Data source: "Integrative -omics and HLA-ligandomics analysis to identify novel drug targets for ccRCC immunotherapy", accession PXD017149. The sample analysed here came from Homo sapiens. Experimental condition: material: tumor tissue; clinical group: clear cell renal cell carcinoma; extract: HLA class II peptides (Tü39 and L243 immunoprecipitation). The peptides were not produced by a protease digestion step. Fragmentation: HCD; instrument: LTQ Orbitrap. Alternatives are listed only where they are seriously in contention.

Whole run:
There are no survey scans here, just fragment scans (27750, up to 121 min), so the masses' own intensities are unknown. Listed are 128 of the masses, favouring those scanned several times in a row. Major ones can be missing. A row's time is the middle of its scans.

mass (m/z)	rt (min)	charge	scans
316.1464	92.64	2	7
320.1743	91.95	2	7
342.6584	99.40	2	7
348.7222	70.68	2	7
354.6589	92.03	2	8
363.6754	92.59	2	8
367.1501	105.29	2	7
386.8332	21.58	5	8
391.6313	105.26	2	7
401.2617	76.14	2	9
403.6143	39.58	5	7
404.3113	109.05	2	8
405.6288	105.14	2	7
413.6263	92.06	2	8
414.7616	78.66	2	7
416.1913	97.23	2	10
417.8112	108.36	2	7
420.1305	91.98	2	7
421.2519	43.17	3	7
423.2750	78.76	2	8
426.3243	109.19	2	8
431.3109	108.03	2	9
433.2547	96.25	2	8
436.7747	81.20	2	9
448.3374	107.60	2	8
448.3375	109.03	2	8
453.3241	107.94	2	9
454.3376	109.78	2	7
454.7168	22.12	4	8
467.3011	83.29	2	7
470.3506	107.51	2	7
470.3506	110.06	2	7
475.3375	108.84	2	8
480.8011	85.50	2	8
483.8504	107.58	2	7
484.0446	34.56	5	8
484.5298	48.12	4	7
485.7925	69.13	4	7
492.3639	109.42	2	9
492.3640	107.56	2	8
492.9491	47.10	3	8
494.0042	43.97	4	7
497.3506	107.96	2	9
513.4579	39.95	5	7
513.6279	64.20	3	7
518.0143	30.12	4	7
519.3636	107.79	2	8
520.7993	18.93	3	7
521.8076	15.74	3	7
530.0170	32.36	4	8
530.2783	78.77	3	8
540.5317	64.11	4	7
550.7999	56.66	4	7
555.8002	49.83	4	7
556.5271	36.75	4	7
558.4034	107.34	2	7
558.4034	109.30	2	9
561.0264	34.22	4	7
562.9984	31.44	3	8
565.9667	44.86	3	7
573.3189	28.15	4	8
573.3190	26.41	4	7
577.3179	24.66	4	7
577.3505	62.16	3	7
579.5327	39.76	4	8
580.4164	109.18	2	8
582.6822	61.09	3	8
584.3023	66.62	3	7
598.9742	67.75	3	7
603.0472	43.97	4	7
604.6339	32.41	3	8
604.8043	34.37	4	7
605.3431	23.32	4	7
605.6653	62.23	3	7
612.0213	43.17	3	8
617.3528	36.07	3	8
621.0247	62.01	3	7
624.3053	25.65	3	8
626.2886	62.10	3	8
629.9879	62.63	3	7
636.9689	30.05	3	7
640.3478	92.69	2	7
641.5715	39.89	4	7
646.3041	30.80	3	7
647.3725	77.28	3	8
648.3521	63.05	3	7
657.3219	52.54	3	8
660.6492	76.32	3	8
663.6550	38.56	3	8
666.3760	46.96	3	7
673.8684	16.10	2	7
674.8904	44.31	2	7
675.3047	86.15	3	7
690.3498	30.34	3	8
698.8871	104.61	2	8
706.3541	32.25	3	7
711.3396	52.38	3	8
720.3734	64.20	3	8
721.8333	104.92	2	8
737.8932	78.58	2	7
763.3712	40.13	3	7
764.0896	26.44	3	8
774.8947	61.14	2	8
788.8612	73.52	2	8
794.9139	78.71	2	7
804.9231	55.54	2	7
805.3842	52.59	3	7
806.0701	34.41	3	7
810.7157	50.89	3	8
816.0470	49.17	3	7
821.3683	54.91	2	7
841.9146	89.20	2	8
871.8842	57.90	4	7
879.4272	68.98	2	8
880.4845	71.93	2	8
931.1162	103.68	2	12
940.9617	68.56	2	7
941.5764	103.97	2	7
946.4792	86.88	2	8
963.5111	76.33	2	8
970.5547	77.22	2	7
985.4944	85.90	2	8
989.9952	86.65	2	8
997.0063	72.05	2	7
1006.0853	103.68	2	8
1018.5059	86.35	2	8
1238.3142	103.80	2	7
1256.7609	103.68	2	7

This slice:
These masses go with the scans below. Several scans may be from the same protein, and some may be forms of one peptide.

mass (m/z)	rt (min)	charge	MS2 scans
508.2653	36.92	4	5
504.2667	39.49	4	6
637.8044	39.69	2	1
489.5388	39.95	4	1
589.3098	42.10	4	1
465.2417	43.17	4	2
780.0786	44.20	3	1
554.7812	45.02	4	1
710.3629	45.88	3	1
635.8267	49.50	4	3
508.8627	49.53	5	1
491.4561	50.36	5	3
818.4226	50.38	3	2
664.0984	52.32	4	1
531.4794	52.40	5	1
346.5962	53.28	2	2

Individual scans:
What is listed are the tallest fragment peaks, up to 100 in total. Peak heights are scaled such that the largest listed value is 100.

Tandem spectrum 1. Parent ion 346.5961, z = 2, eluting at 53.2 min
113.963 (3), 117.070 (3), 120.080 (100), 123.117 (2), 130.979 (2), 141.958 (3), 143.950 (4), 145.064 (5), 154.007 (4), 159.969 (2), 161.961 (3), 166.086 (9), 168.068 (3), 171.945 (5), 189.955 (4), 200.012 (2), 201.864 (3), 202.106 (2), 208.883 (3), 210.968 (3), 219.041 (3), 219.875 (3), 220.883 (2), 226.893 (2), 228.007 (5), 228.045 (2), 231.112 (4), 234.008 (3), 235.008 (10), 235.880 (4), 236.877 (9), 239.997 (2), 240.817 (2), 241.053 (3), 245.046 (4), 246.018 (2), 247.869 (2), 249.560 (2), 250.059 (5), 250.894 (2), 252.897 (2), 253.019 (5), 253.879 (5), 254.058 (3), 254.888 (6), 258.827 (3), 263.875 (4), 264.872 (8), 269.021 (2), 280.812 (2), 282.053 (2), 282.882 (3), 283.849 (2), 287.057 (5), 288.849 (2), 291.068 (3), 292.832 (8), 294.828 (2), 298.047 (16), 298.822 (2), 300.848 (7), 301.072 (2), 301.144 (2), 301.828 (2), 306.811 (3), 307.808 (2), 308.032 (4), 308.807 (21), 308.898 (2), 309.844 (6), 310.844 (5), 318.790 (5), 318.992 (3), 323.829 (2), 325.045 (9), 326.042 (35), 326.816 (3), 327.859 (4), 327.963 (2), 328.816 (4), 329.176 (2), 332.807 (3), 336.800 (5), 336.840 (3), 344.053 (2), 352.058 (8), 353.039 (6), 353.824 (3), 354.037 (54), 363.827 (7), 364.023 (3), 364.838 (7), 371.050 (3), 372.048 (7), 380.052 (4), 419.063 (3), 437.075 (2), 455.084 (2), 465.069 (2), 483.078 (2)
Explained peaks: nothing assigned
Interpretation: unknown

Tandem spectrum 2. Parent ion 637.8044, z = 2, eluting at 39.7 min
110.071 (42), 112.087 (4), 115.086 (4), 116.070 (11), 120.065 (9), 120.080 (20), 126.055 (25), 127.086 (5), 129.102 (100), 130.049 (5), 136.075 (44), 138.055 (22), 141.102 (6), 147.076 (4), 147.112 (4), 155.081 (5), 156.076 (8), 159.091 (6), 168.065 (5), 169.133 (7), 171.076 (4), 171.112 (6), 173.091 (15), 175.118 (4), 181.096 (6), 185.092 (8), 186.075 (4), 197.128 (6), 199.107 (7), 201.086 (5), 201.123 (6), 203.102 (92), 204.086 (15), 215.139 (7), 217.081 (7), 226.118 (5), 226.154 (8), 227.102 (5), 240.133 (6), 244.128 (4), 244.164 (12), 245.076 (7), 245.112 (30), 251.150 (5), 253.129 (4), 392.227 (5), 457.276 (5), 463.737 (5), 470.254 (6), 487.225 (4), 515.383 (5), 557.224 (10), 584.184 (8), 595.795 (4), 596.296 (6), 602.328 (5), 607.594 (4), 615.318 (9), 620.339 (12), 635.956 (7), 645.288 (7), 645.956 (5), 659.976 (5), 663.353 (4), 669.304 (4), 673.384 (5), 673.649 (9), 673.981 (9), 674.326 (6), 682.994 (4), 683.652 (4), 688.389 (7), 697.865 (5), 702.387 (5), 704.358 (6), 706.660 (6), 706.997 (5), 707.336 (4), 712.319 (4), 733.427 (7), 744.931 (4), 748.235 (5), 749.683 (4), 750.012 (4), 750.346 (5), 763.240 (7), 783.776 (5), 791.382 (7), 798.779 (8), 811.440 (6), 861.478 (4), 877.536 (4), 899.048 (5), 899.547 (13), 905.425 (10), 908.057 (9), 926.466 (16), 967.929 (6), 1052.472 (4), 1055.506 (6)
Explained peaks: nothing assigned
Interpretation: unassigned

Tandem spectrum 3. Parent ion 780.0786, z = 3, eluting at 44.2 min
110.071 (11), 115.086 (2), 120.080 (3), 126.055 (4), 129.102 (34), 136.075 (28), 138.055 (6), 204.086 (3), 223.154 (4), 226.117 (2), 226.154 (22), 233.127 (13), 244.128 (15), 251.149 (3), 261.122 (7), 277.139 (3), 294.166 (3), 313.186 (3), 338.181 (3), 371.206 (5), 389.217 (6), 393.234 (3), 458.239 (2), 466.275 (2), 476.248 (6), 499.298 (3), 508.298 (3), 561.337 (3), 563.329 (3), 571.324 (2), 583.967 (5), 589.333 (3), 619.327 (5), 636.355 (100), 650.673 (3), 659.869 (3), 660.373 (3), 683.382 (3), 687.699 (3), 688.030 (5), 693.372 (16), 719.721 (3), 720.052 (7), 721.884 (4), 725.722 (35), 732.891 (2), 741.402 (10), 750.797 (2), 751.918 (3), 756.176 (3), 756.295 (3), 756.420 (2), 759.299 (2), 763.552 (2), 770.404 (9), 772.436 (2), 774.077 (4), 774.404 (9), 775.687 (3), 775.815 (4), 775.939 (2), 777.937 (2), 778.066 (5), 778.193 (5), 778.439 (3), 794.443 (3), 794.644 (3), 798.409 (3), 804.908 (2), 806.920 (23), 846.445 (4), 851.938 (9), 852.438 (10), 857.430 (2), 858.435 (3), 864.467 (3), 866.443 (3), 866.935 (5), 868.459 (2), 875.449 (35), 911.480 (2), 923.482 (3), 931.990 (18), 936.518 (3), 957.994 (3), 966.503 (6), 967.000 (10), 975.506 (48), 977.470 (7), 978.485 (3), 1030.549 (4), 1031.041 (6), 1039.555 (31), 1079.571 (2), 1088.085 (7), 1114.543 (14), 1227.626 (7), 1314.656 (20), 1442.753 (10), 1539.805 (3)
Explained peaks: 110.07 is imm. H; 136.08 is imm. Y; 223.15 is internal LH-CO; 226.12 is y2-H2O; 226.15 is internal PK; 233.13 is a2; 244.13 is y2; 251.15 is internal LH; 261.12 is b2; 294.17 is internal HR; 313.19 is internal PKS; 338.18 is internal SLH; 371.21 is b3-H2O; 389.22 is b3; 393.23 is internal HRV; 458.24 is b4-H2O; 466.28 is internal KSLH; 476.25 is b4; 499.30 is y4; 561.34 is a5; 563.33 is internal PKSLH; 571.32 is b5-H2O; 589.33 is b5; 619.33 is y5-NH3; 636.36 is y5; 650.67 is y16³⁺; 659.87 is y11²⁺; 660.37 is y11²⁺ 13C; 693.37 is y17³⁺; 725.72 is y18³⁺; 732.89 is y12-NH3²⁺; 741.40 is y12²⁺; 774.08 is parent-H2O³⁺; 774.40 is parent-NH3³⁺; 798.41 is y13-NH3²⁺; 806.92 is y13²⁺; 851.94 is b14²⁺; 852.44 is b14²⁺ 13C; 857.43 is b7; 864.47 is y7; 866.44 is y14-H2O²⁺; 866.94 is y14-NH3²⁺; 875.45 is y14²⁺; 923.48 is y15-NH3²⁺; 931.99 is y15²⁺; 966.50 is y16-H2O²⁺; 967.00 is y16-NH3²⁺; 975.51 is y16²⁺; 1030.55 is y17-H2O²⁺; 1031.04 is y17-NH3²⁺; 1039.56 is y17²⁺; 1079.57 is y18-NH3²⁺; 1088.09 is y18²⁺
Interpretation: YPKSLHMYANRLLDHRVPQ, high, 99%

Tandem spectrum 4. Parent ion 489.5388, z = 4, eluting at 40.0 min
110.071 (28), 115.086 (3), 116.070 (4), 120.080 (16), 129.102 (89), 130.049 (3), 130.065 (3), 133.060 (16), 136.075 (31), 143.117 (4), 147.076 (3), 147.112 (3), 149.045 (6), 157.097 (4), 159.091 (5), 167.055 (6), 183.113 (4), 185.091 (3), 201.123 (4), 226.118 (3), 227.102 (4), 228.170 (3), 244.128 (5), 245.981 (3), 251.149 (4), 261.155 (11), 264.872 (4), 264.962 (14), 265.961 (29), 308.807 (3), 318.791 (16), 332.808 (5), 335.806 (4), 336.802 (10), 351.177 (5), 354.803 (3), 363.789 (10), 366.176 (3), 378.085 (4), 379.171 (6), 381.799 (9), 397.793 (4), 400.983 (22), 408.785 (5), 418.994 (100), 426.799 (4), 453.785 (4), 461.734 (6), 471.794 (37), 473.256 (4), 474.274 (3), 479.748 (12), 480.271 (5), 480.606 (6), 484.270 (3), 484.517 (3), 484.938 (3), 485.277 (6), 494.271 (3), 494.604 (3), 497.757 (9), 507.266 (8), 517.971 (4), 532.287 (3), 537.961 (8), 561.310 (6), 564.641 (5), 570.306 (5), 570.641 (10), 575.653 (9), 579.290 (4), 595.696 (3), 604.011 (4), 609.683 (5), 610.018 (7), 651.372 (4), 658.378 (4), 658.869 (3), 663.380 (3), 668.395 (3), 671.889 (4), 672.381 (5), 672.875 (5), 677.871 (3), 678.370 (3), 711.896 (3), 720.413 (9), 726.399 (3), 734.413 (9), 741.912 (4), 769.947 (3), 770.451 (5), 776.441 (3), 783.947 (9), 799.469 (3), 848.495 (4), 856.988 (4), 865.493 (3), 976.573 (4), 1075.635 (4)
Explained peaks: 110.07 is imm. H; 120.08 is imm. F; 133.06 is y1; 157.10 is b3²⁺; 244.13 is y2-NH3; 261.16 is y2; 485.28 is parent-NH3⁴⁺; 507.27 is b5; 609.68 is y16³⁺; 610.02 is y16³⁺ 13C; 668.40 is y11²⁺; 741.91 is b13²⁺; 856.99 is y15-NH3²⁺; 865.49 is y15²⁺
Interpretation: KPSGHLFFRKLGNLVKN, fairly high, 90%

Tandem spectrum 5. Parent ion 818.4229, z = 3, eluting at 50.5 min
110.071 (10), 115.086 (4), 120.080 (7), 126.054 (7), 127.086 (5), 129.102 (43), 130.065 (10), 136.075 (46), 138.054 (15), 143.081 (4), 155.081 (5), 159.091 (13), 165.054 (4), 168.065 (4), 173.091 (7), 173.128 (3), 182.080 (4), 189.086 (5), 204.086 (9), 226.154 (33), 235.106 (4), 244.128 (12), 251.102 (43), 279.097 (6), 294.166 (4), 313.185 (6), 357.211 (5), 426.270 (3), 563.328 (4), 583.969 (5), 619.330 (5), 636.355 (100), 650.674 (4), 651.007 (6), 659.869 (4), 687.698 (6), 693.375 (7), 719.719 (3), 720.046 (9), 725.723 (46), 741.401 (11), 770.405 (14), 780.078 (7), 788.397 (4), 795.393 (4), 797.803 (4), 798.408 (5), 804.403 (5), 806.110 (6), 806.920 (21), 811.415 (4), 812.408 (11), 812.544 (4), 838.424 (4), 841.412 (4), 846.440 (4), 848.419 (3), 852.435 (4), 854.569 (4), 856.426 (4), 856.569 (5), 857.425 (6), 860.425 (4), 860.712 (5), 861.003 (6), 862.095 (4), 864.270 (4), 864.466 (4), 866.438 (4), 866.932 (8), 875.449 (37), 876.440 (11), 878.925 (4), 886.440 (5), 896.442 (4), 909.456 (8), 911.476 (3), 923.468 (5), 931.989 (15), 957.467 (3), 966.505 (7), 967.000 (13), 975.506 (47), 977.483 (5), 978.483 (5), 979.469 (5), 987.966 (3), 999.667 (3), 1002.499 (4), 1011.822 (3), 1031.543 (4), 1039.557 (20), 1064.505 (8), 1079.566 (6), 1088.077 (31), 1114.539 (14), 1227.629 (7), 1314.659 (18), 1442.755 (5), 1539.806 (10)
Against scan 3, the neutral mass is about 115.03 Da heavier. Recurring here: scan 3's y13²⁺, y14²⁺, y15²⁺, y16²⁺, y17²⁺, y17³⁺, y18²⁺ and y18³⁺. Moved by the same mass, divided by the ion's charge: scan 3's b14²⁺ to 909.46 (b15²⁺ here).
Explained peaks: 110.07 is imm. H; 136.08 is imm. Y; 226.15 is internal PK; 235.11 is internal YA; 244.13 is y2; 251.10 is a2; 279.10 is b2; 294.17 is internal HR; 313.19 is internal PKS; 426.27 is internal PKSL; 563.33 is internal PKSLH; 619.33 is y5-NH3; 636.36 is y5; 659.87 is y11²⁺; 693.38 is y17³⁺; 725.72 is y18³⁺; 741.40 is y12²⁺; 780.08 is y19³⁺; 795.39 is b13²⁺; 798.41 is y13-NH3²⁺; 806.92 is y13²⁺; 812.41 is parent-H2O³⁺; 841.41 is b7; 864.47 is y7; 866.44 is y14-H2O²⁺; 866.93 is y14-NH3²⁺; 875.45 is y14²⁺; 909.46 is b15²⁺; 923.47 is y15-NH3²⁺; 931.99 is y15²⁺; 966.51 is y16-H2O²⁺; 967.00 is y16-NH3²⁺; 975.51 is y16²⁺; 1039.56 is y17²⁺; 1079.57 is y18-NH3²⁺; 1088.08 is y18²⁺
Interpretation: DYPKSLHMYANRLLDHRVPQ, high, 99%

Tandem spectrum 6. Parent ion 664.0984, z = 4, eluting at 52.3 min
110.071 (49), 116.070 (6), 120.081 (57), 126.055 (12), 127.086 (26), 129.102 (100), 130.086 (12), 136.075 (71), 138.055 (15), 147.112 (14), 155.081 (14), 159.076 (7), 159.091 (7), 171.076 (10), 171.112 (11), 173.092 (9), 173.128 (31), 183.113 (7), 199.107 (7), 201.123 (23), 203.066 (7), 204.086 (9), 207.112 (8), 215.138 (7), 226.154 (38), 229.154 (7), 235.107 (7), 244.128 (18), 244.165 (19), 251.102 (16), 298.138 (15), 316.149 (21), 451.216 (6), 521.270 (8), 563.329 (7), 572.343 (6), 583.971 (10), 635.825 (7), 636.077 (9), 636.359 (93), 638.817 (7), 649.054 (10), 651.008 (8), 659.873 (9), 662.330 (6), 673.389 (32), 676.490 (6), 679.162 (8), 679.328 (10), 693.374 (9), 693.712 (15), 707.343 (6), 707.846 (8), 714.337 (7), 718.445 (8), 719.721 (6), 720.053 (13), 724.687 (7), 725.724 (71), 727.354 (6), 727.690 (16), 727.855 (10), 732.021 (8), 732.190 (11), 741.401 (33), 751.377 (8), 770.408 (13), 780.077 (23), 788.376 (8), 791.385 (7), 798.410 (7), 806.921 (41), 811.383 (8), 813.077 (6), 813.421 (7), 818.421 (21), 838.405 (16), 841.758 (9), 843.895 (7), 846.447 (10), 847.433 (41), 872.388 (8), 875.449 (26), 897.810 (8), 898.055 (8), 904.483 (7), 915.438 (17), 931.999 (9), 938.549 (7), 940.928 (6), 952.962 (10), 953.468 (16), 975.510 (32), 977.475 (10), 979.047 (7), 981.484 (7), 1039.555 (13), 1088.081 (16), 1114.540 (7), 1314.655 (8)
Against scan 5, the neutral mass is about 200.12 Da heavier. The peaks in common include scan 5's y14²⁺, y15²⁺, y16²⁺, y17²⁺, y17³⁺, y18²⁺, y18³⁺ and y19³⁺.
Explained peaks: 110.07 is imm. H; 136.08 is imm. Y; 173.13 is a2; 183.11 is b2-H2O; 201.12 is b2; 203.07 is internal SD; 207.11 is internal YA-CO; 226.15 is internal PK; 235.11 is internal YA; 244.13 is y2; 298.14 is b3-H2O; 316.15 is b3; 521.27 is b9²⁺; 563.33 is internal PKSLH; 583.97 is y14³⁺; 635.83 is y21⁴⁺; 636.08 is y21⁴⁺ 13C; 636.36 is y5; 659.87 is y11²⁺; 693.37 is y17³⁺; 693.71 is y17³⁺ 13C; 725.72 is y18³⁺; 741.40 is y12²⁺; 751.38 is y6; 780.08 is y19³⁺; 791.39 is b7; 798.41 is y13-NH3²⁺; 806.92 is y13²⁺; 818.42 is y20³⁺; 846.45 is y7-H2O; 847.43 is y21³⁺; 875.45 is y14²⁺; 904.48 is b8; 932.00 is y15²⁺; 975.51 is y16²⁺; 1039.56 is y17²⁺; 1088.08 is y18²⁺
Interpretation: LSDYPKSLHMYANRLLDHRVPQ, high, 99%

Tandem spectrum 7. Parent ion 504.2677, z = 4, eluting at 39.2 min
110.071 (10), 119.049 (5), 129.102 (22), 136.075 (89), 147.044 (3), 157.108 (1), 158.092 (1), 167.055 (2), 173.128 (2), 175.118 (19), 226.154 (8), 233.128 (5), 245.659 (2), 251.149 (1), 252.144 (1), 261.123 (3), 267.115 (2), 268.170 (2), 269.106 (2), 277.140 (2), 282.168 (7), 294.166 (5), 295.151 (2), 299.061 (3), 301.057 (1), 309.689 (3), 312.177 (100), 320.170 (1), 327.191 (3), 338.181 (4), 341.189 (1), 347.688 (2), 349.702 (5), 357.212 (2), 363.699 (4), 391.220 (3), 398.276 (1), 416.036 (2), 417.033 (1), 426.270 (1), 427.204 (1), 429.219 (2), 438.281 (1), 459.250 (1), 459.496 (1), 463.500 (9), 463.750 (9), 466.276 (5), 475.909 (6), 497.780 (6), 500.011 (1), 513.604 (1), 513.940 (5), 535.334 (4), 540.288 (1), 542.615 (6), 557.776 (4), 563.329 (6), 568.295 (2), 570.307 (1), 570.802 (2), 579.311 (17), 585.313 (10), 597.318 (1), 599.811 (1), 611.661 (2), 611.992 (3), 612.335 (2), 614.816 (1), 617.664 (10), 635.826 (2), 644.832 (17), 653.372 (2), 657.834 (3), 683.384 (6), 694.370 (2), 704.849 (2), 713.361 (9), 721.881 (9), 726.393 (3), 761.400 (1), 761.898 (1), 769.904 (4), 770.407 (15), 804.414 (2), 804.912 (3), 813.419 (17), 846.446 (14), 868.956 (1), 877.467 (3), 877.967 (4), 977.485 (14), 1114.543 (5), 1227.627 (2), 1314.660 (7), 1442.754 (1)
Relative to scan 3, the neutral mass is about 324.17 Da lighter. Recurring here: that scan's b2. Moved by the same mass, divided by the ion's charge: that scan's y5 to 312.18 (y2 here), y7 to 540.29 (y4 here), y11²⁺ to 497.78 (y8²⁺ here), y12²⁺ to 579.31 (y9²⁺ here), y13²⁺ to 644.83 (y10²⁺ here).
Explained peaks: 110.07 is imm. H; 136.08 is imm. Y; 157.11 is y1-H2O; 158.09 is y1-NH3; 175.12 is y1; 226.15 is internal PK; 233.13 is a2; 251.15 is internal LH; 261.12 is b2; 269.11 is internal HM; 294.17 is y2-H2O; 295.15 is y2-NH3; 312.18 is y2; 320.17 is internal SLH-H2O; 327.19 is y5²⁺; 338.18 is internal SLH; 363.70 is b6²⁺; 426.27 is internal PKSL; 427.20 is y3; 429.22 is b7²⁺; 463.50 is y15⁴⁺; 463.75 is y15⁴⁺ 13C; 466.28 is internal KSLH; 475.91 is y11³⁺; 497.78 is y8²⁺; 500.01 is parent-NH3⁴⁺; 513.60 is y12³⁺; 540.29 is y4; 542.62 is y13³⁺; 563.33 is internal PKSLH; 568.30 is b14³⁺; 570.31 is y9-H2O²⁺; 570.80 is y9-NH3²⁺; 579.31 is y9²⁺; 585.31 is y14³⁺; 617.66 is y15³⁺; 635.83 is y10-H2O²⁺; 644.83 is y10²⁺; 653.37 is y5; 694.37 is internal PKSLHM; 704.85 is y11-NH3²⁺; 713.36 is y11²⁺; 726.39 is b6; 769.90 is y12²⁺; 804.41 is y13-H2O²⁺; 804.91 is y13-NH3²⁺; 813.42 is y13²⁺; 868.96 is y14-NH3²⁺; 877.47 is y14²⁺; 877.97 is y14²⁺ 13C
Interpretation: YPKSLHMYANRLLDHR, high, 99%

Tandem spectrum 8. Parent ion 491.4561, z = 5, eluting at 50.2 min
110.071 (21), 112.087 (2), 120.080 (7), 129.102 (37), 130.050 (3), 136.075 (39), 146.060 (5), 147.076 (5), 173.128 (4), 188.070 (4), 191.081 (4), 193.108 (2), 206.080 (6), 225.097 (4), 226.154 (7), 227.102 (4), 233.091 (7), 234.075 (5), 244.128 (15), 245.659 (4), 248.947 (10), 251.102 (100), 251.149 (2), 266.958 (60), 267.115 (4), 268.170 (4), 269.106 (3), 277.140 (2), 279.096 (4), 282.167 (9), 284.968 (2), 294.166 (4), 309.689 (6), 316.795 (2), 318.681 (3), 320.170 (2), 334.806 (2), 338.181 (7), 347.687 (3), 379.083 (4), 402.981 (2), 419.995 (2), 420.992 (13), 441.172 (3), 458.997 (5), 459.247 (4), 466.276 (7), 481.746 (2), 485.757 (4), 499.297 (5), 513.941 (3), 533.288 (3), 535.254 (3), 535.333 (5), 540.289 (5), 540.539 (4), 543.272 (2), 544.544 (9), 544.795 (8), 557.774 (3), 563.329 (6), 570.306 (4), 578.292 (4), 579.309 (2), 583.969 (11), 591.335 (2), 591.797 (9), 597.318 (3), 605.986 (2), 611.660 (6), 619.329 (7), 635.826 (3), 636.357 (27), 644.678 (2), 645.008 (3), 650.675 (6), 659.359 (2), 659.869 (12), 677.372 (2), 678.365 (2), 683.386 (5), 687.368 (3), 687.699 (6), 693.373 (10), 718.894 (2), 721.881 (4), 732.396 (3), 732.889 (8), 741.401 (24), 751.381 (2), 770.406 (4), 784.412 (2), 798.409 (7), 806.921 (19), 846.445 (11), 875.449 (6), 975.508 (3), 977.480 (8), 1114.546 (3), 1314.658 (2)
The same neutral mass as scan 5, at another charge and at about the same time. Recurring here: that scan's y2, y5, y11²⁺, y12²⁺, y13²⁺, y14²⁺, y16²⁺ and y17³⁺.
Explained peaks: 110.07 is imm. H; 112.09 is imm. R-NH3; 130.05 is y1-NH3; 136.08 is imm. Y; 147.08 is y1; 226.15 is internal PK; 227.10 is y2-NH3; 244.13 is y2; 251.10 is a2; 251.15 is internal LH; 269.11 is internal HM; 279.10 is b2; 294.17 is internal HR; 318.68 is y5²⁺; 320.17 is internal SLH-H2O; 338.18 is internal SLH; 466.28 is internal KSLH; 499.30 is y4; 563.33 is internal PKSLH; 583.97 is y14³⁺; 619.33 is y5-NH3; 636.36 is y5; 650.68 is y16³⁺; 659.87 is y11²⁺; 693.37 is y17³⁺; 732.40 is y12-H2O²⁺; 732.89 is y12-NH3²⁺; 741.40 is y12²⁺; 751.38 is y6; 798.41 is y13-NH3²⁺; 806.92 is y13²⁺; 875.45 is y14²⁺; 975.51 is y16²⁺
Interpretation: DYPKSLHMYANRLLDHRVPQ, high, 99%

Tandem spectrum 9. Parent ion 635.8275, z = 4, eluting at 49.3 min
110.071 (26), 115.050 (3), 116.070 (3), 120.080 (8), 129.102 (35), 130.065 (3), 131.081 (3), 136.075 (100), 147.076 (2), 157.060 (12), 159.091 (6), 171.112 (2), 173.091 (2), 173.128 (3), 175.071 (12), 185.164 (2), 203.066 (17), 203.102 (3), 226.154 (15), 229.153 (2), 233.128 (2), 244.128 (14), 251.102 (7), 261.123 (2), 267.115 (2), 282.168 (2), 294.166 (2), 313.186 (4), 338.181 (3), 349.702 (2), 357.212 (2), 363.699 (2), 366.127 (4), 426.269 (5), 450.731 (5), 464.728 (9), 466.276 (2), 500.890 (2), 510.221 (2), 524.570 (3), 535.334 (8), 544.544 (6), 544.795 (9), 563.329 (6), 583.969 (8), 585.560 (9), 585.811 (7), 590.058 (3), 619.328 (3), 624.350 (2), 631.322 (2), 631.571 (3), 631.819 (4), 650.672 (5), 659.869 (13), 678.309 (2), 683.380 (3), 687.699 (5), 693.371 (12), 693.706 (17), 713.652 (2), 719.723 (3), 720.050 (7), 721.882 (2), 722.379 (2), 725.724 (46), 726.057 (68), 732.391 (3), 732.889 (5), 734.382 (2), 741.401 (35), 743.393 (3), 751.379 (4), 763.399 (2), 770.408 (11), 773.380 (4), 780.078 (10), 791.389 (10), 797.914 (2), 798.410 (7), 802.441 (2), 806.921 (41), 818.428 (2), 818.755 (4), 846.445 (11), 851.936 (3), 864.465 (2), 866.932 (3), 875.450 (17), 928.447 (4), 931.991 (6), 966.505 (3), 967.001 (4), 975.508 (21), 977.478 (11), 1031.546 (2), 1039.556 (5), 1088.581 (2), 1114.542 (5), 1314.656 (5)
Against scan 5, the neutral mass is about 87.03 Da heavier. Recurring here: scan 5's y13²⁺, y14²⁺, y15²⁺, y16²⁺, y17²⁺, y17³⁺, y18³⁺ and y19³⁺. Shifted by that mass: that scan's b2 to 366.13 (b3 here), b7 to 928.45 (b8 here).
Explained peaks: 110.07 is imm. H; 136.08 is imm. Y; 147.08 is y1; 175.07 is a2; 203.07 is b2; 226.15 is internal PK; 233.13 is internal YP-CO; 244.13 is y2; 261.12 is internal YP; 294.17 is internal HR; 313.19 is internal PKS; 338.18 is internal SLH; 366.13 is b3; 426.27 is internal PKSL; 464.73 is b8²⁺; 466.28 is internal KSLH; 544.54 is y18⁴⁺; 544.80 is y18⁴⁺ 13C; 563.33 is internal PKSLH; 583.97 is y14³⁺; 619.33 is y5-NH3; 624.35 is y10²⁺; 631.32 is parent-H2O⁴⁺; 631.57 is parent-NH3⁴⁺; 631.82 is parent-NH3⁴⁺ 13C; 650.67 is y16³⁺; 659.87 is y11²⁺; 678.31 is b6; 693.37 is y17³⁺; 693.71 is y17³⁺ 13C; 725.72 is y18³⁺; 726.06 is y18³⁺ 13C; 732.39 is y12-H2O²⁺; 732.89 is y12-NH3²⁺; 741.40 is y12²⁺; 751.38 is y6; 763.40 is a7; 773.38 is b7-H2O; 780.08 is y19³⁺; 791.39 is b7; 797.91 is y13-H2O²⁺; 798.41 is y13-NH3²⁺; 806.92 is y13²⁺; 864.47 is y7; 866.93 is y14-NH3²⁺; 875.45 is y14²⁺; 928.45 is b8; 931.99 is y15²⁺; 966.51 is y16-H2O²⁺; 967.00 is y16-NH3²⁺; 975.51 is y16²⁺; 1039.56 is y17²⁺
Interpretation: SDYPKSLHMYANRLLDHRVPQ, high, 99%

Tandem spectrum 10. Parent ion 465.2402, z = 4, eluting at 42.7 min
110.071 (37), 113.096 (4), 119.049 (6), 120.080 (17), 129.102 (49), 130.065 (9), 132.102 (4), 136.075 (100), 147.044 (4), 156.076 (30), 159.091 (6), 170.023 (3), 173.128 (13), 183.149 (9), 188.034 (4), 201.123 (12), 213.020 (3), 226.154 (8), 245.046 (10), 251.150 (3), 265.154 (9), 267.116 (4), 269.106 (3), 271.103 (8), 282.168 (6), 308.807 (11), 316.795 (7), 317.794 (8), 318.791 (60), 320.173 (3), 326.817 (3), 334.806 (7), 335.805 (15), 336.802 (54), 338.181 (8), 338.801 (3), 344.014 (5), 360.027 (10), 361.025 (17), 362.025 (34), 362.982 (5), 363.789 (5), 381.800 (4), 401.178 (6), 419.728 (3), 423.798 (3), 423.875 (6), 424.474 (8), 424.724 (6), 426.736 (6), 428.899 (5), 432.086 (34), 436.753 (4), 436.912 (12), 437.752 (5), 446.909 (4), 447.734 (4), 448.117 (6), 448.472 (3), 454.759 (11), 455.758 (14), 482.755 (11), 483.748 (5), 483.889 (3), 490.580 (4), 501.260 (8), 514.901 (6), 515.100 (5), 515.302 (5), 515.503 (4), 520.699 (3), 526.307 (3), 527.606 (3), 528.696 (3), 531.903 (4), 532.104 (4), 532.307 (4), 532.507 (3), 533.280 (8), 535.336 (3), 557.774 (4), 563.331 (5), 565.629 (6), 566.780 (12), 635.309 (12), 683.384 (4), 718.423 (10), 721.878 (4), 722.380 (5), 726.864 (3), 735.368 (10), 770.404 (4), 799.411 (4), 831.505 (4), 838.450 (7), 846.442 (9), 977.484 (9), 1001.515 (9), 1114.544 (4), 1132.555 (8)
Relative to scan 7, this peptide measures about 156.11 Da lighter. Moved by the same mass, divided by the ion's charge: scan 7's y8²⁺ to 419.73 (y7²⁺ here), y9²⁺ to 501.26 (y8²⁺ here), y10²⁺ to 566.78 (y9²⁺ here), y11²⁺ to 635.31 (y10²⁺ here), y11³⁺ to 423.88 (y10³⁺ here).
Explained peaks: 110.07 is imm. H; 136.08 is imm. Y; 156.08 is y1; 271.10 is y2; 320.17 is internal SLH-H2O; 338.18 is internal SLH; 419.73 is y7²⁺; 423.88 is y10³⁺; 424.47 is y14⁴⁺; 424.72 is y14⁴⁺ 13C; 490.58 is y12³⁺; 501.26 is y8²⁺; 533.28 is y13³⁺; 557.77 is y9-H2O²⁺; 563.33 is internal PKSLH; 565.63 is y14³⁺; 566.78 is y9²⁺; 635.31 is y10²⁺; 735.37 is y12²⁺; 799.41 is y13²⁺; 838.45 is y7; 1001.52 is y8; 1114.54 is y9-H2O; 1132.56 is y9
Interpretation: YPKSLHMYANRLLDH, high, 99%

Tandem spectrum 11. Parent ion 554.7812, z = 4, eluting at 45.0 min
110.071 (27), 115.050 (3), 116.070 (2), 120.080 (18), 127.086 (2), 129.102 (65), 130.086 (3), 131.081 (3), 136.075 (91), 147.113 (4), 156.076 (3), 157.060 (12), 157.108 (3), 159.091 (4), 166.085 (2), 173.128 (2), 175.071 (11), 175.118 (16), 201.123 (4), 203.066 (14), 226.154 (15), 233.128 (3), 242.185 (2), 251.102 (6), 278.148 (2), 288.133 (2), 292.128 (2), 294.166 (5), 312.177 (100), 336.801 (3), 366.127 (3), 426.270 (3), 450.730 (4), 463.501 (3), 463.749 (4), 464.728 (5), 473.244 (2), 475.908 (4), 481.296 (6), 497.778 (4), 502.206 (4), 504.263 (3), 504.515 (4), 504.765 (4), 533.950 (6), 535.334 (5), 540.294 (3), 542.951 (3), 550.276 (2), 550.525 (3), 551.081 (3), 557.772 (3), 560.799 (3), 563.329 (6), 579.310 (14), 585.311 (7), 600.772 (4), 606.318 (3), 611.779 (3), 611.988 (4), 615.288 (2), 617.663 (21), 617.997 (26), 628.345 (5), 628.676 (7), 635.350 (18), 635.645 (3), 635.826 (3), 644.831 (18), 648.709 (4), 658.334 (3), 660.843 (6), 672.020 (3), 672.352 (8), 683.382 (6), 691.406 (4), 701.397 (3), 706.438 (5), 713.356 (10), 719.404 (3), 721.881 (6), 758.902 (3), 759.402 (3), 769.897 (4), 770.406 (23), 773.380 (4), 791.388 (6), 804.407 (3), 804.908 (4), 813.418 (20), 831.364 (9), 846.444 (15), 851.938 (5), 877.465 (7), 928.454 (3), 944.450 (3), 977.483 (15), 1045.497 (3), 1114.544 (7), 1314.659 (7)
Against scan 7, the neutral mass is about 202.05 Da heavier. The peaks in common include scan 7's y11²⁺, y11³⁺, y12²⁺, y13²⁺, y14²⁺, y14³⁺, y15³⁺ and y15⁴⁺. Shifted by that mass, divided by the ion's charge: that scan's b6 to 928.45 (b8 here), b6²⁺ to 464.73 (b8²⁺ here), b14³⁺ to 635.65 (b16³⁺ here).
Explained peaks: 110.07 is imm. H; 136.08 is imm. Y; 157.11 is y1-H2O; 173.13 is internal SL-CO; 175.07 is a2; 175.12 is y1; 201.12 is internal SL; 203.07 is b2; 226.15 is internal PK; 294.17 is y2-H2O; 312.18 is y2; 366.13 is b3; 426.27 is internal PKSL; 463.50 is y15⁴⁺; 463.75 is y15⁴⁺ 13C; 464.73 is b8²⁺; 475.91 is y11³⁺; 497.78 is y8²⁺; 504.26 is y16⁴⁺; 504.52 is y16⁴⁺ 13C; 504.77 is y16⁴⁺ 13C2; 550.28 is parent-H2O⁴⁺; 550.53 is parent-NH3⁴⁺; 563.33 is internal PKSLH; 579.31 is y9²⁺; 585.31 is y14³⁺; 611.78 is b10²⁺; 617.66 is y15³⁺; 618.00 is y15³⁺ 13C; 635.65 is b16³⁺; 635.83 is y10-H2O²⁺; 644.83 is y10²⁺; 672.02 is y16³⁺; 713.36 is y11²⁺; 769.90 is y12²⁺; 773.38 is b7-H2O; 791.39 is b7; 804.41 is y13-H2O²⁺; 804.91 is y13-NH3²⁺; 813.42 is y13²⁺; 877.47 is y14²⁺; 928.45 is b8; 944.45 is b16-NH3²⁺
Interpretation: SDYPKSLHMYANRLLDHR, high, 99%

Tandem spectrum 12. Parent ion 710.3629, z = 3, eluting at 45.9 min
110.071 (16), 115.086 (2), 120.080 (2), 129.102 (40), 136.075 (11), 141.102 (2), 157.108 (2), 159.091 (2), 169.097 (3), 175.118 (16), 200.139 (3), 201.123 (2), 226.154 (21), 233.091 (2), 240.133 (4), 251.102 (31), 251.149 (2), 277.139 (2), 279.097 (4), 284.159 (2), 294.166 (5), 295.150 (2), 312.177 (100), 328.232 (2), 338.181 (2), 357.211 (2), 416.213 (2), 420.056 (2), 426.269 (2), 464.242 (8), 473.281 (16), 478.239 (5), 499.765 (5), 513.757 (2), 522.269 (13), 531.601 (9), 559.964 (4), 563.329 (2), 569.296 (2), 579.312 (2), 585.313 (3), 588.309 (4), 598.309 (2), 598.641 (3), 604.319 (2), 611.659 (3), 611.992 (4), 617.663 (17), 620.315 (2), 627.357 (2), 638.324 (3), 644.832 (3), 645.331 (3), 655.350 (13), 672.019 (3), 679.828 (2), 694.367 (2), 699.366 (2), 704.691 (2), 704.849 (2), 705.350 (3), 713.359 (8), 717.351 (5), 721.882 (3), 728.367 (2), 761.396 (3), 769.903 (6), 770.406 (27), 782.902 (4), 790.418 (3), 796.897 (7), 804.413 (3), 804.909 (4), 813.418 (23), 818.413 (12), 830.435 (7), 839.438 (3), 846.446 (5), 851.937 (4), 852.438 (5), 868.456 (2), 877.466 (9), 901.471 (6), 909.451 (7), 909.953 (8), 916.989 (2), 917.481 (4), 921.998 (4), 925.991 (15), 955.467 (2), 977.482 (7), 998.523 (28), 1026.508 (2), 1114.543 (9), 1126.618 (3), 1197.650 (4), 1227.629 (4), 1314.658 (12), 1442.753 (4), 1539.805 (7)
Relative to scan 11, this peptide measures about 87.03 Da lighter. Recurring here: scan 11's y10²⁺, y11²⁺, y12²⁺, y13²⁺, y14²⁺, y14³⁺, y15³⁺ and y16³⁺. Moved by the same mass: scan 11's b3 to 279.10 (b2 here).
Explained peaks: 110.07 is imm. H; 136.08 is imm. Y; 157.11 is y1-H2O; 175.12 is y1; 201.12 is internal SL; 226.15 is internal PK; 251.10 is a2; 251.15 is internal LH; 279.10 is b2; 294.17 is y2-H2O; 295.15 is y2-NH3; 312.18 is y2; 338.18 is internal SLH; 426.27 is internal PKSL; 563.33 is internal PKSLH; 579.31 is y9²⁺; 585.31 is y14³⁺; 617.66 is y15³⁺; 644.83 is y10²⁺; 645.33 is y10²⁺ 13C; 672.02 is y16³⁺; 694.37 is internal PKSLHM; 704.69 is parent-NH3³⁺; 704.85 is y11-NH3²⁺; 705.35 is y11-NH3²⁺ 13C; 713.36 is y11²⁺; 769.90 is y12²⁺; 804.41 is y13-H2O²⁺; 804.91 is y13-NH3²⁺; 813.42 is y13²⁺; 851.94 is b14²⁺; 852.44 is b14²⁺ 13C; 868.46 is y14-H2O²⁺; 877.47 is y14²⁺; 909.45 is b15²⁺; 909.95 is b15²⁺ 13C; 916.99 is y15-H2O²⁺; 917.48 is y15-NH3²⁺; 925.99 is y15²⁺; 998.52 is y16-H2O²⁺
Interpretation: DYPKSLHMYANRLLDHR, high, 99%

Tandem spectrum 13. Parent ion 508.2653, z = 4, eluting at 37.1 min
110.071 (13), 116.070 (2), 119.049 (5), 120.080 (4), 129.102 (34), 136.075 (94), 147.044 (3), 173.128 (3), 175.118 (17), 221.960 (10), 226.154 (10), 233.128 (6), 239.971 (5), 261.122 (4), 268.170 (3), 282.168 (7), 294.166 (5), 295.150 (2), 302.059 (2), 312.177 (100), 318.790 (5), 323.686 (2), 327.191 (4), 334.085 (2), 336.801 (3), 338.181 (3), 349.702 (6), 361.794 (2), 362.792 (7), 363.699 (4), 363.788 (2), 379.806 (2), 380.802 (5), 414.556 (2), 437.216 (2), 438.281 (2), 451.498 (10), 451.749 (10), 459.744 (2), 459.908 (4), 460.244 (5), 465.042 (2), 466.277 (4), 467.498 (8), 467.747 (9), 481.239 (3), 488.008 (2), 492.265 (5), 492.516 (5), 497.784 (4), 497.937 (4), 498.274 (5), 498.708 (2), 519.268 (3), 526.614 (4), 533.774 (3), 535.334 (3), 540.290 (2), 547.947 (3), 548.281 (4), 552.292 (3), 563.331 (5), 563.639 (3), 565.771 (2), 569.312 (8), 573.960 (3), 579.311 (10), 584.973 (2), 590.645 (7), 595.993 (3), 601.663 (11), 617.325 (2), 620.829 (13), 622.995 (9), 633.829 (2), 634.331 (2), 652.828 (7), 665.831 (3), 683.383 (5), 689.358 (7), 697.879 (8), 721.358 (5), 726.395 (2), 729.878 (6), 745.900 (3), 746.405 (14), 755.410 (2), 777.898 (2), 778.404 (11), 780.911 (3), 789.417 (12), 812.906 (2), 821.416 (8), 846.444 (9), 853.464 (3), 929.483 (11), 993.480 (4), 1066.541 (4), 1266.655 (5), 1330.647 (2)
Against scan 7, the neutral mass is about 15.99 Da heavier. Shared peaks include that scan's b6, b6²⁺, y1, y2, y4, y5²⁺, y8²⁺ and y9²⁺. Shifted by that mass, divided by the ion's charge: scan 7's b7²⁺ to 437.22, y10²⁺ to 652.83, y11²⁺ to 721.36, y11³⁺ to 481.24, y12²⁺ to 777.90.
Explained peaks: 110.07 is imm. H; 136.08 is imm. Y; 175.12 is y1; 226.15 is internal PK; 233.13 is a2; 261.12 is b2; 294.17 is y2-H2O; 295.15 is y2-NH3; 312.18 is y2; 327.19 is y5²⁺; 338.18 is internal SLH; 363.70 is b6²⁺; 437.22 is b7²⁺; 466.28 is internal KSLH; 467.50 is y15⁴⁺; 467.75 is y15⁴⁺ 13C; 481.24 is y11³⁺; 492.27 is parent-CH4SO⁴⁺; 492.52 is parent-CH4SO⁴⁺ 13C; 497.78 is y8²⁺; 540.29 is y4; 547.95 is y13³⁺; 548.28 is y13³⁺ 13C; 563.33 is internal PKSLH; 579.31 is y9²⁺; 590.65 is y14³⁺; 620.83 is y10-CH4SO²⁺; 623.00 is y15³⁺; 652.83 is y10²⁺; 689.36 is y11-CH4SO²⁺; 721.36 is y11²⁺; 726.40 is b6; 745.90 is y12-CH4SO²⁺; 777.90 is y12²⁺; 789.42 is y13-CH4SO²⁺; 812.91 is y13-NH3²⁺; 821.42 is y13²⁺
Interpretation: YPKSLHM(+15.99)YANRLLDHR, high, 99%

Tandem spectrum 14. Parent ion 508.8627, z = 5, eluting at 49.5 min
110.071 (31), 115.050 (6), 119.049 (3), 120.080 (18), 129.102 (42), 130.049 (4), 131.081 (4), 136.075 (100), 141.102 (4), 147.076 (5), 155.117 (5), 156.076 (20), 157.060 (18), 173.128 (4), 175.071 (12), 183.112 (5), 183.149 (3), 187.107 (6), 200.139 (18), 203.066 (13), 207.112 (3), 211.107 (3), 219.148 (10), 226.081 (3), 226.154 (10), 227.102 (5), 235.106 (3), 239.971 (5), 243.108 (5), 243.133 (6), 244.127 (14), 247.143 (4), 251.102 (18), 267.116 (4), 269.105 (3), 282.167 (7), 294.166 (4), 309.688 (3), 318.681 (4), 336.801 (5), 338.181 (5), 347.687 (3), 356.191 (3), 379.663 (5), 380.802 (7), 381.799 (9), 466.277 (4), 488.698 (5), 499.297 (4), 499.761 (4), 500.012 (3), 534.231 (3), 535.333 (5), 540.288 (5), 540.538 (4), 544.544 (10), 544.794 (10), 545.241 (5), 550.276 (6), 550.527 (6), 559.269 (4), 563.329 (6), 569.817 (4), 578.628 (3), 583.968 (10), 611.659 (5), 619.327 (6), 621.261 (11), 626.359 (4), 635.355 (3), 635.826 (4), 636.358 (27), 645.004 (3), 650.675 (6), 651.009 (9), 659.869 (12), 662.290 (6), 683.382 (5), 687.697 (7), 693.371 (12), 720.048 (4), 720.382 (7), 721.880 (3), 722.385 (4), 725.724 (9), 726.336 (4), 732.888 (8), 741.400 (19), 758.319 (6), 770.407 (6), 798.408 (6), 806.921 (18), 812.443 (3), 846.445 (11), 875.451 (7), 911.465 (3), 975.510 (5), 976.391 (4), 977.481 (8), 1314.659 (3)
The same neutral mass as scan 9, at another charge and at about the same time. Shared peaks include that scan's y12²⁺, y13²⁺, y14²⁺, y14³⁺, y16²⁺, y16³⁺, y17³⁺ and y18³⁺.
Explained peaks: 110.07 is imm. H; 130.05 is y1-NH3; 136.08 is imm. Y; 147.08 is y1; 175.07 is a2; 203.07 is b2; 207.11 is internal YA-CO; 226.15 is internal PK; 227.10 is y2-NH3; 235.11 is internal YA; 244.13 is y2; 269.11 is internal HM; 294.17 is internal HR; 318.68 is y5²⁺; 338.18 is internal SLH; 466.28 is internal KSLH; 499.30 is y4; 563.33 is internal PKSLH; 583.97 is y14³⁺; 619.33 is y5-NH3; 635.83 is parent⁴⁺; 636.36 is y5; 650.68 is y16³⁺; 651.01 is y16³⁺ 13C; 659.87 is y11²⁺; 693.37 is y17³⁺; 725.72 is y18³⁺; 732.89 is y12-NH3²⁺; 741.40 is y12²⁺; 798.41 is y13-NH3²⁺; 806.92 is y13²⁺; 875.45 is y14²⁺; 975.51 is y16²⁺
Interpretation: SDYPKSLHMYANRLLDHRVPQ, high, 99%
Probably mixed in: NINQIKAYISMHSYSQH (4+, m/z 509.25): 156.08 is y1; 534.23 is y4; 621.26 is y5; 758.32 is y6; 976.39 is y8

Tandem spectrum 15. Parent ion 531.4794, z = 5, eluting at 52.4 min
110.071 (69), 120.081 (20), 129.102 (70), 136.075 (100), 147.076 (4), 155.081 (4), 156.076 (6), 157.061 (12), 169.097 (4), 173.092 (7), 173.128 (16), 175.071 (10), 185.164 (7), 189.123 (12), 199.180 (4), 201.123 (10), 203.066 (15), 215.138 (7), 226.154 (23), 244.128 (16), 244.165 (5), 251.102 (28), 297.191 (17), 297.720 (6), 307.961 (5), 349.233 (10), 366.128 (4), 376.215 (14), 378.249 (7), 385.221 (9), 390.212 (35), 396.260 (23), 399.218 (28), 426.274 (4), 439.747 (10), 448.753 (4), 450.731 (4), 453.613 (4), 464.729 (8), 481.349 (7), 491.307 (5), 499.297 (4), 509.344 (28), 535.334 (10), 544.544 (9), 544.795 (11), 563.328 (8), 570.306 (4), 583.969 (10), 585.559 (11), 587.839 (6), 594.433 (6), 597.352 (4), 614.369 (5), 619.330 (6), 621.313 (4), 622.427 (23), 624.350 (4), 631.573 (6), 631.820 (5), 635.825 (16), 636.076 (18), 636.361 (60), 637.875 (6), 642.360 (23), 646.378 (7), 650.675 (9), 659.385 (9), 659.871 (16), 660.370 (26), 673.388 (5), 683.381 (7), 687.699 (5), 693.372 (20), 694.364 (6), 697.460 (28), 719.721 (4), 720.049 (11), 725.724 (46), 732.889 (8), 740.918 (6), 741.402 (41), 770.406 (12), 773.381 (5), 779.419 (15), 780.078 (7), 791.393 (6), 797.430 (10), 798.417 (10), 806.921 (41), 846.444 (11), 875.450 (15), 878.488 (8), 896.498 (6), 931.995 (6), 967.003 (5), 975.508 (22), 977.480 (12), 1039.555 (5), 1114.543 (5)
The same neutral mass as scan 6, in a different charge state and at about the same time. Recurring here: that scan's y14²⁺, y14³⁺, y15²⁺, y16²⁺, y17²⁺, y17³⁺, y18³⁺ and y19³⁺.
Explained peaks: 110.07 is imm. H; 136.08 is imm. Y; 147.08 is y1; 173.13 is a2; 175.07 is internal SD-CO; 201.12 is b2; 203.07 is internal SD; 226.15 is internal PK; 244.13 is y2; 366.13 is internal SDY; 499.30 is y4; 563.33 is internal PKSLH; 583.97 is y14³⁺; 619.33 is y5-NH3; 624.35 is y10²⁺; 636.36 is y5; 650.68 is y16³⁺; 659.87 is y11²⁺; 660.37 is y11²⁺ 13C; 693.37 is y17³⁺; 725.72 is y18³⁺; 732.89 is y12-NH3²⁺; 741.40 is y12²⁺; 773.38 is b7-H2O; 780.08 is y19³⁺; 791.39 is b7; 806.92 is y13²⁺; 875.45 is y14²⁺; 932.00 is y15²⁺; 967.00 is y16-NH3²⁺; 975.51 is y16²⁺; 1039.56 is y17²⁺
Interpretation: LSDYPKSLHMYANRLLDHRVPQ, high, 99%

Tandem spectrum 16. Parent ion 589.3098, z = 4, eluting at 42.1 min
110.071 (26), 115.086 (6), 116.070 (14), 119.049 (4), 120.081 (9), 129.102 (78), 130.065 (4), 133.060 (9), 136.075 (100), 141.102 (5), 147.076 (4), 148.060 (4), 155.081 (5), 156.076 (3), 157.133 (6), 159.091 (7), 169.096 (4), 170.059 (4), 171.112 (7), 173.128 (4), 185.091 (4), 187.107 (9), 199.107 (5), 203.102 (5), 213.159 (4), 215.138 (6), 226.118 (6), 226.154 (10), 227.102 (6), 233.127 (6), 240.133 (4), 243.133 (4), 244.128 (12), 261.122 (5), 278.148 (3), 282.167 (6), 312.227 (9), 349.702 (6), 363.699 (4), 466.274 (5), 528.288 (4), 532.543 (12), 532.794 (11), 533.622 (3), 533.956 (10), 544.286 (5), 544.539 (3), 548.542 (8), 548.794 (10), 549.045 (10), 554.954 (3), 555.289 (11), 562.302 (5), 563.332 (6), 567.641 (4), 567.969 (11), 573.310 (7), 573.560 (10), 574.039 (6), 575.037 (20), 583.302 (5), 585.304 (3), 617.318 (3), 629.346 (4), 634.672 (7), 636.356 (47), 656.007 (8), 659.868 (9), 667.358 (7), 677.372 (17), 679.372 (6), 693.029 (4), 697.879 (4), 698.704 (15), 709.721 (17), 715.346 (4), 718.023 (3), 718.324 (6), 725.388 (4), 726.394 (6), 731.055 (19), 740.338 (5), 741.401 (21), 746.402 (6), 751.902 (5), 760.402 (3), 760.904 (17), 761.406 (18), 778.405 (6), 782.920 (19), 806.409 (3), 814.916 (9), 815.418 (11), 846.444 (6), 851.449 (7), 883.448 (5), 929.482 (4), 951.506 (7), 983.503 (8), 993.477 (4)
Against scan 3, this peptide measures about 16.00 Da heavier. Shared peaks include that scan's b2, y2, y5, y11²⁺ and y12²⁺. Shifted by that mass, divided by the ion's charge: that scan's y13²⁺ to 814.92, y14²⁺ to 883.45, y16²⁺ to 983.50, y16³⁺ to 656.01, y17³⁺ to 698.70.
Explained peaks: 110.07 is imm. H; 136.08 is imm. Y; 147.08 is y1; 226.12 is y2-H2O; 227.10 is y2-NH3; 233.13 is a2; 244.13 is y2; 261.12 is b2; 363.70 is b6²⁺; 466.27 is internal KSLH; 548.54 is y18⁴⁺; 548.79 is y18⁴⁺ 13C; 549.05 is y18⁴⁺ 13C2; 563.33 is internal PKSLH; 573.31 is parent-CH4SO⁴⁺; 573.56 is parent-CH4SO⁴⁺ 13C; 636.36 is y5; 656.01 is y16³⁺; 659.87 is y11²⁺; 698.70 is y17³⁺; 726.39 is b6; 731.06 is y18³⁺; 741.40 is y12²⁺; 782.92 is y13-CH4SO²⁺; 806.41 is y13-NH3²⁺; 814.92 is y13²⁺; 815.42 is y13²⁺ 13C; 851.45 is y14-CH4SO²⁺; 883.45 is y14²⁺; 951.51 is y16-CH4SO²⁺; 983.50 is y16²⁺
Interpretation: YPKSLHM(+15.99)YANRLLDHRVPQ, high, 99%

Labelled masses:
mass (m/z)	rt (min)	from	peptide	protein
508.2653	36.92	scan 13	YPKSLHM(+15.99)YANRLLDHR	APOB
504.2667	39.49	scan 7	YPKSLHMYANRLLDHR	APOB
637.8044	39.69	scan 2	unknown	-
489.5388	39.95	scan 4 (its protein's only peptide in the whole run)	KPSGHLFFRKLGNLVKN	BROX (rests on one peptide)
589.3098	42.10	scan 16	YPKSLHM(+15.99)YANRLLDHRVPQ	APOB
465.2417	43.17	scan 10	YPKSLHMYANRLLDH	APOB
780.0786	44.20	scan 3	YPKSLHMYANRLLDHRVPQ	APOB
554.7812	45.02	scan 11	SDYPKSLHMYANRLLDHR	APOB
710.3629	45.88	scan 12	DYPKSLHMYANRLLDHR	APOB
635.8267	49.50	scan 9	SDYPKSLHMYANRLLDHRVPQ	APOB
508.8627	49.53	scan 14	SDYPKSLHMYANRLLDHRVPQ	APOB
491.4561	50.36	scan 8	DYPKSLHMYANRLLDHRVPQ	APOB
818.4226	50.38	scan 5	DYPKSLHMYANRLLDHRVPQ	APOB
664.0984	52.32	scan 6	LSDYPKSLHMYANRLLDHRVPQ	APOB
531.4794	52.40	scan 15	LSDYPKSLHMYANRLLDHRVPQ	APOB
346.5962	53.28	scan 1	unknown	-

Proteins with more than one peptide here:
- Scans 3, 5, 6, 7, 8, 9, 10, 11, 12, 13, 14, 15 and 16: 8 peptides of Apolipoprotein B-100 (APOB, P04114). These scans cover residues 1197-1218 of its 4563 residues.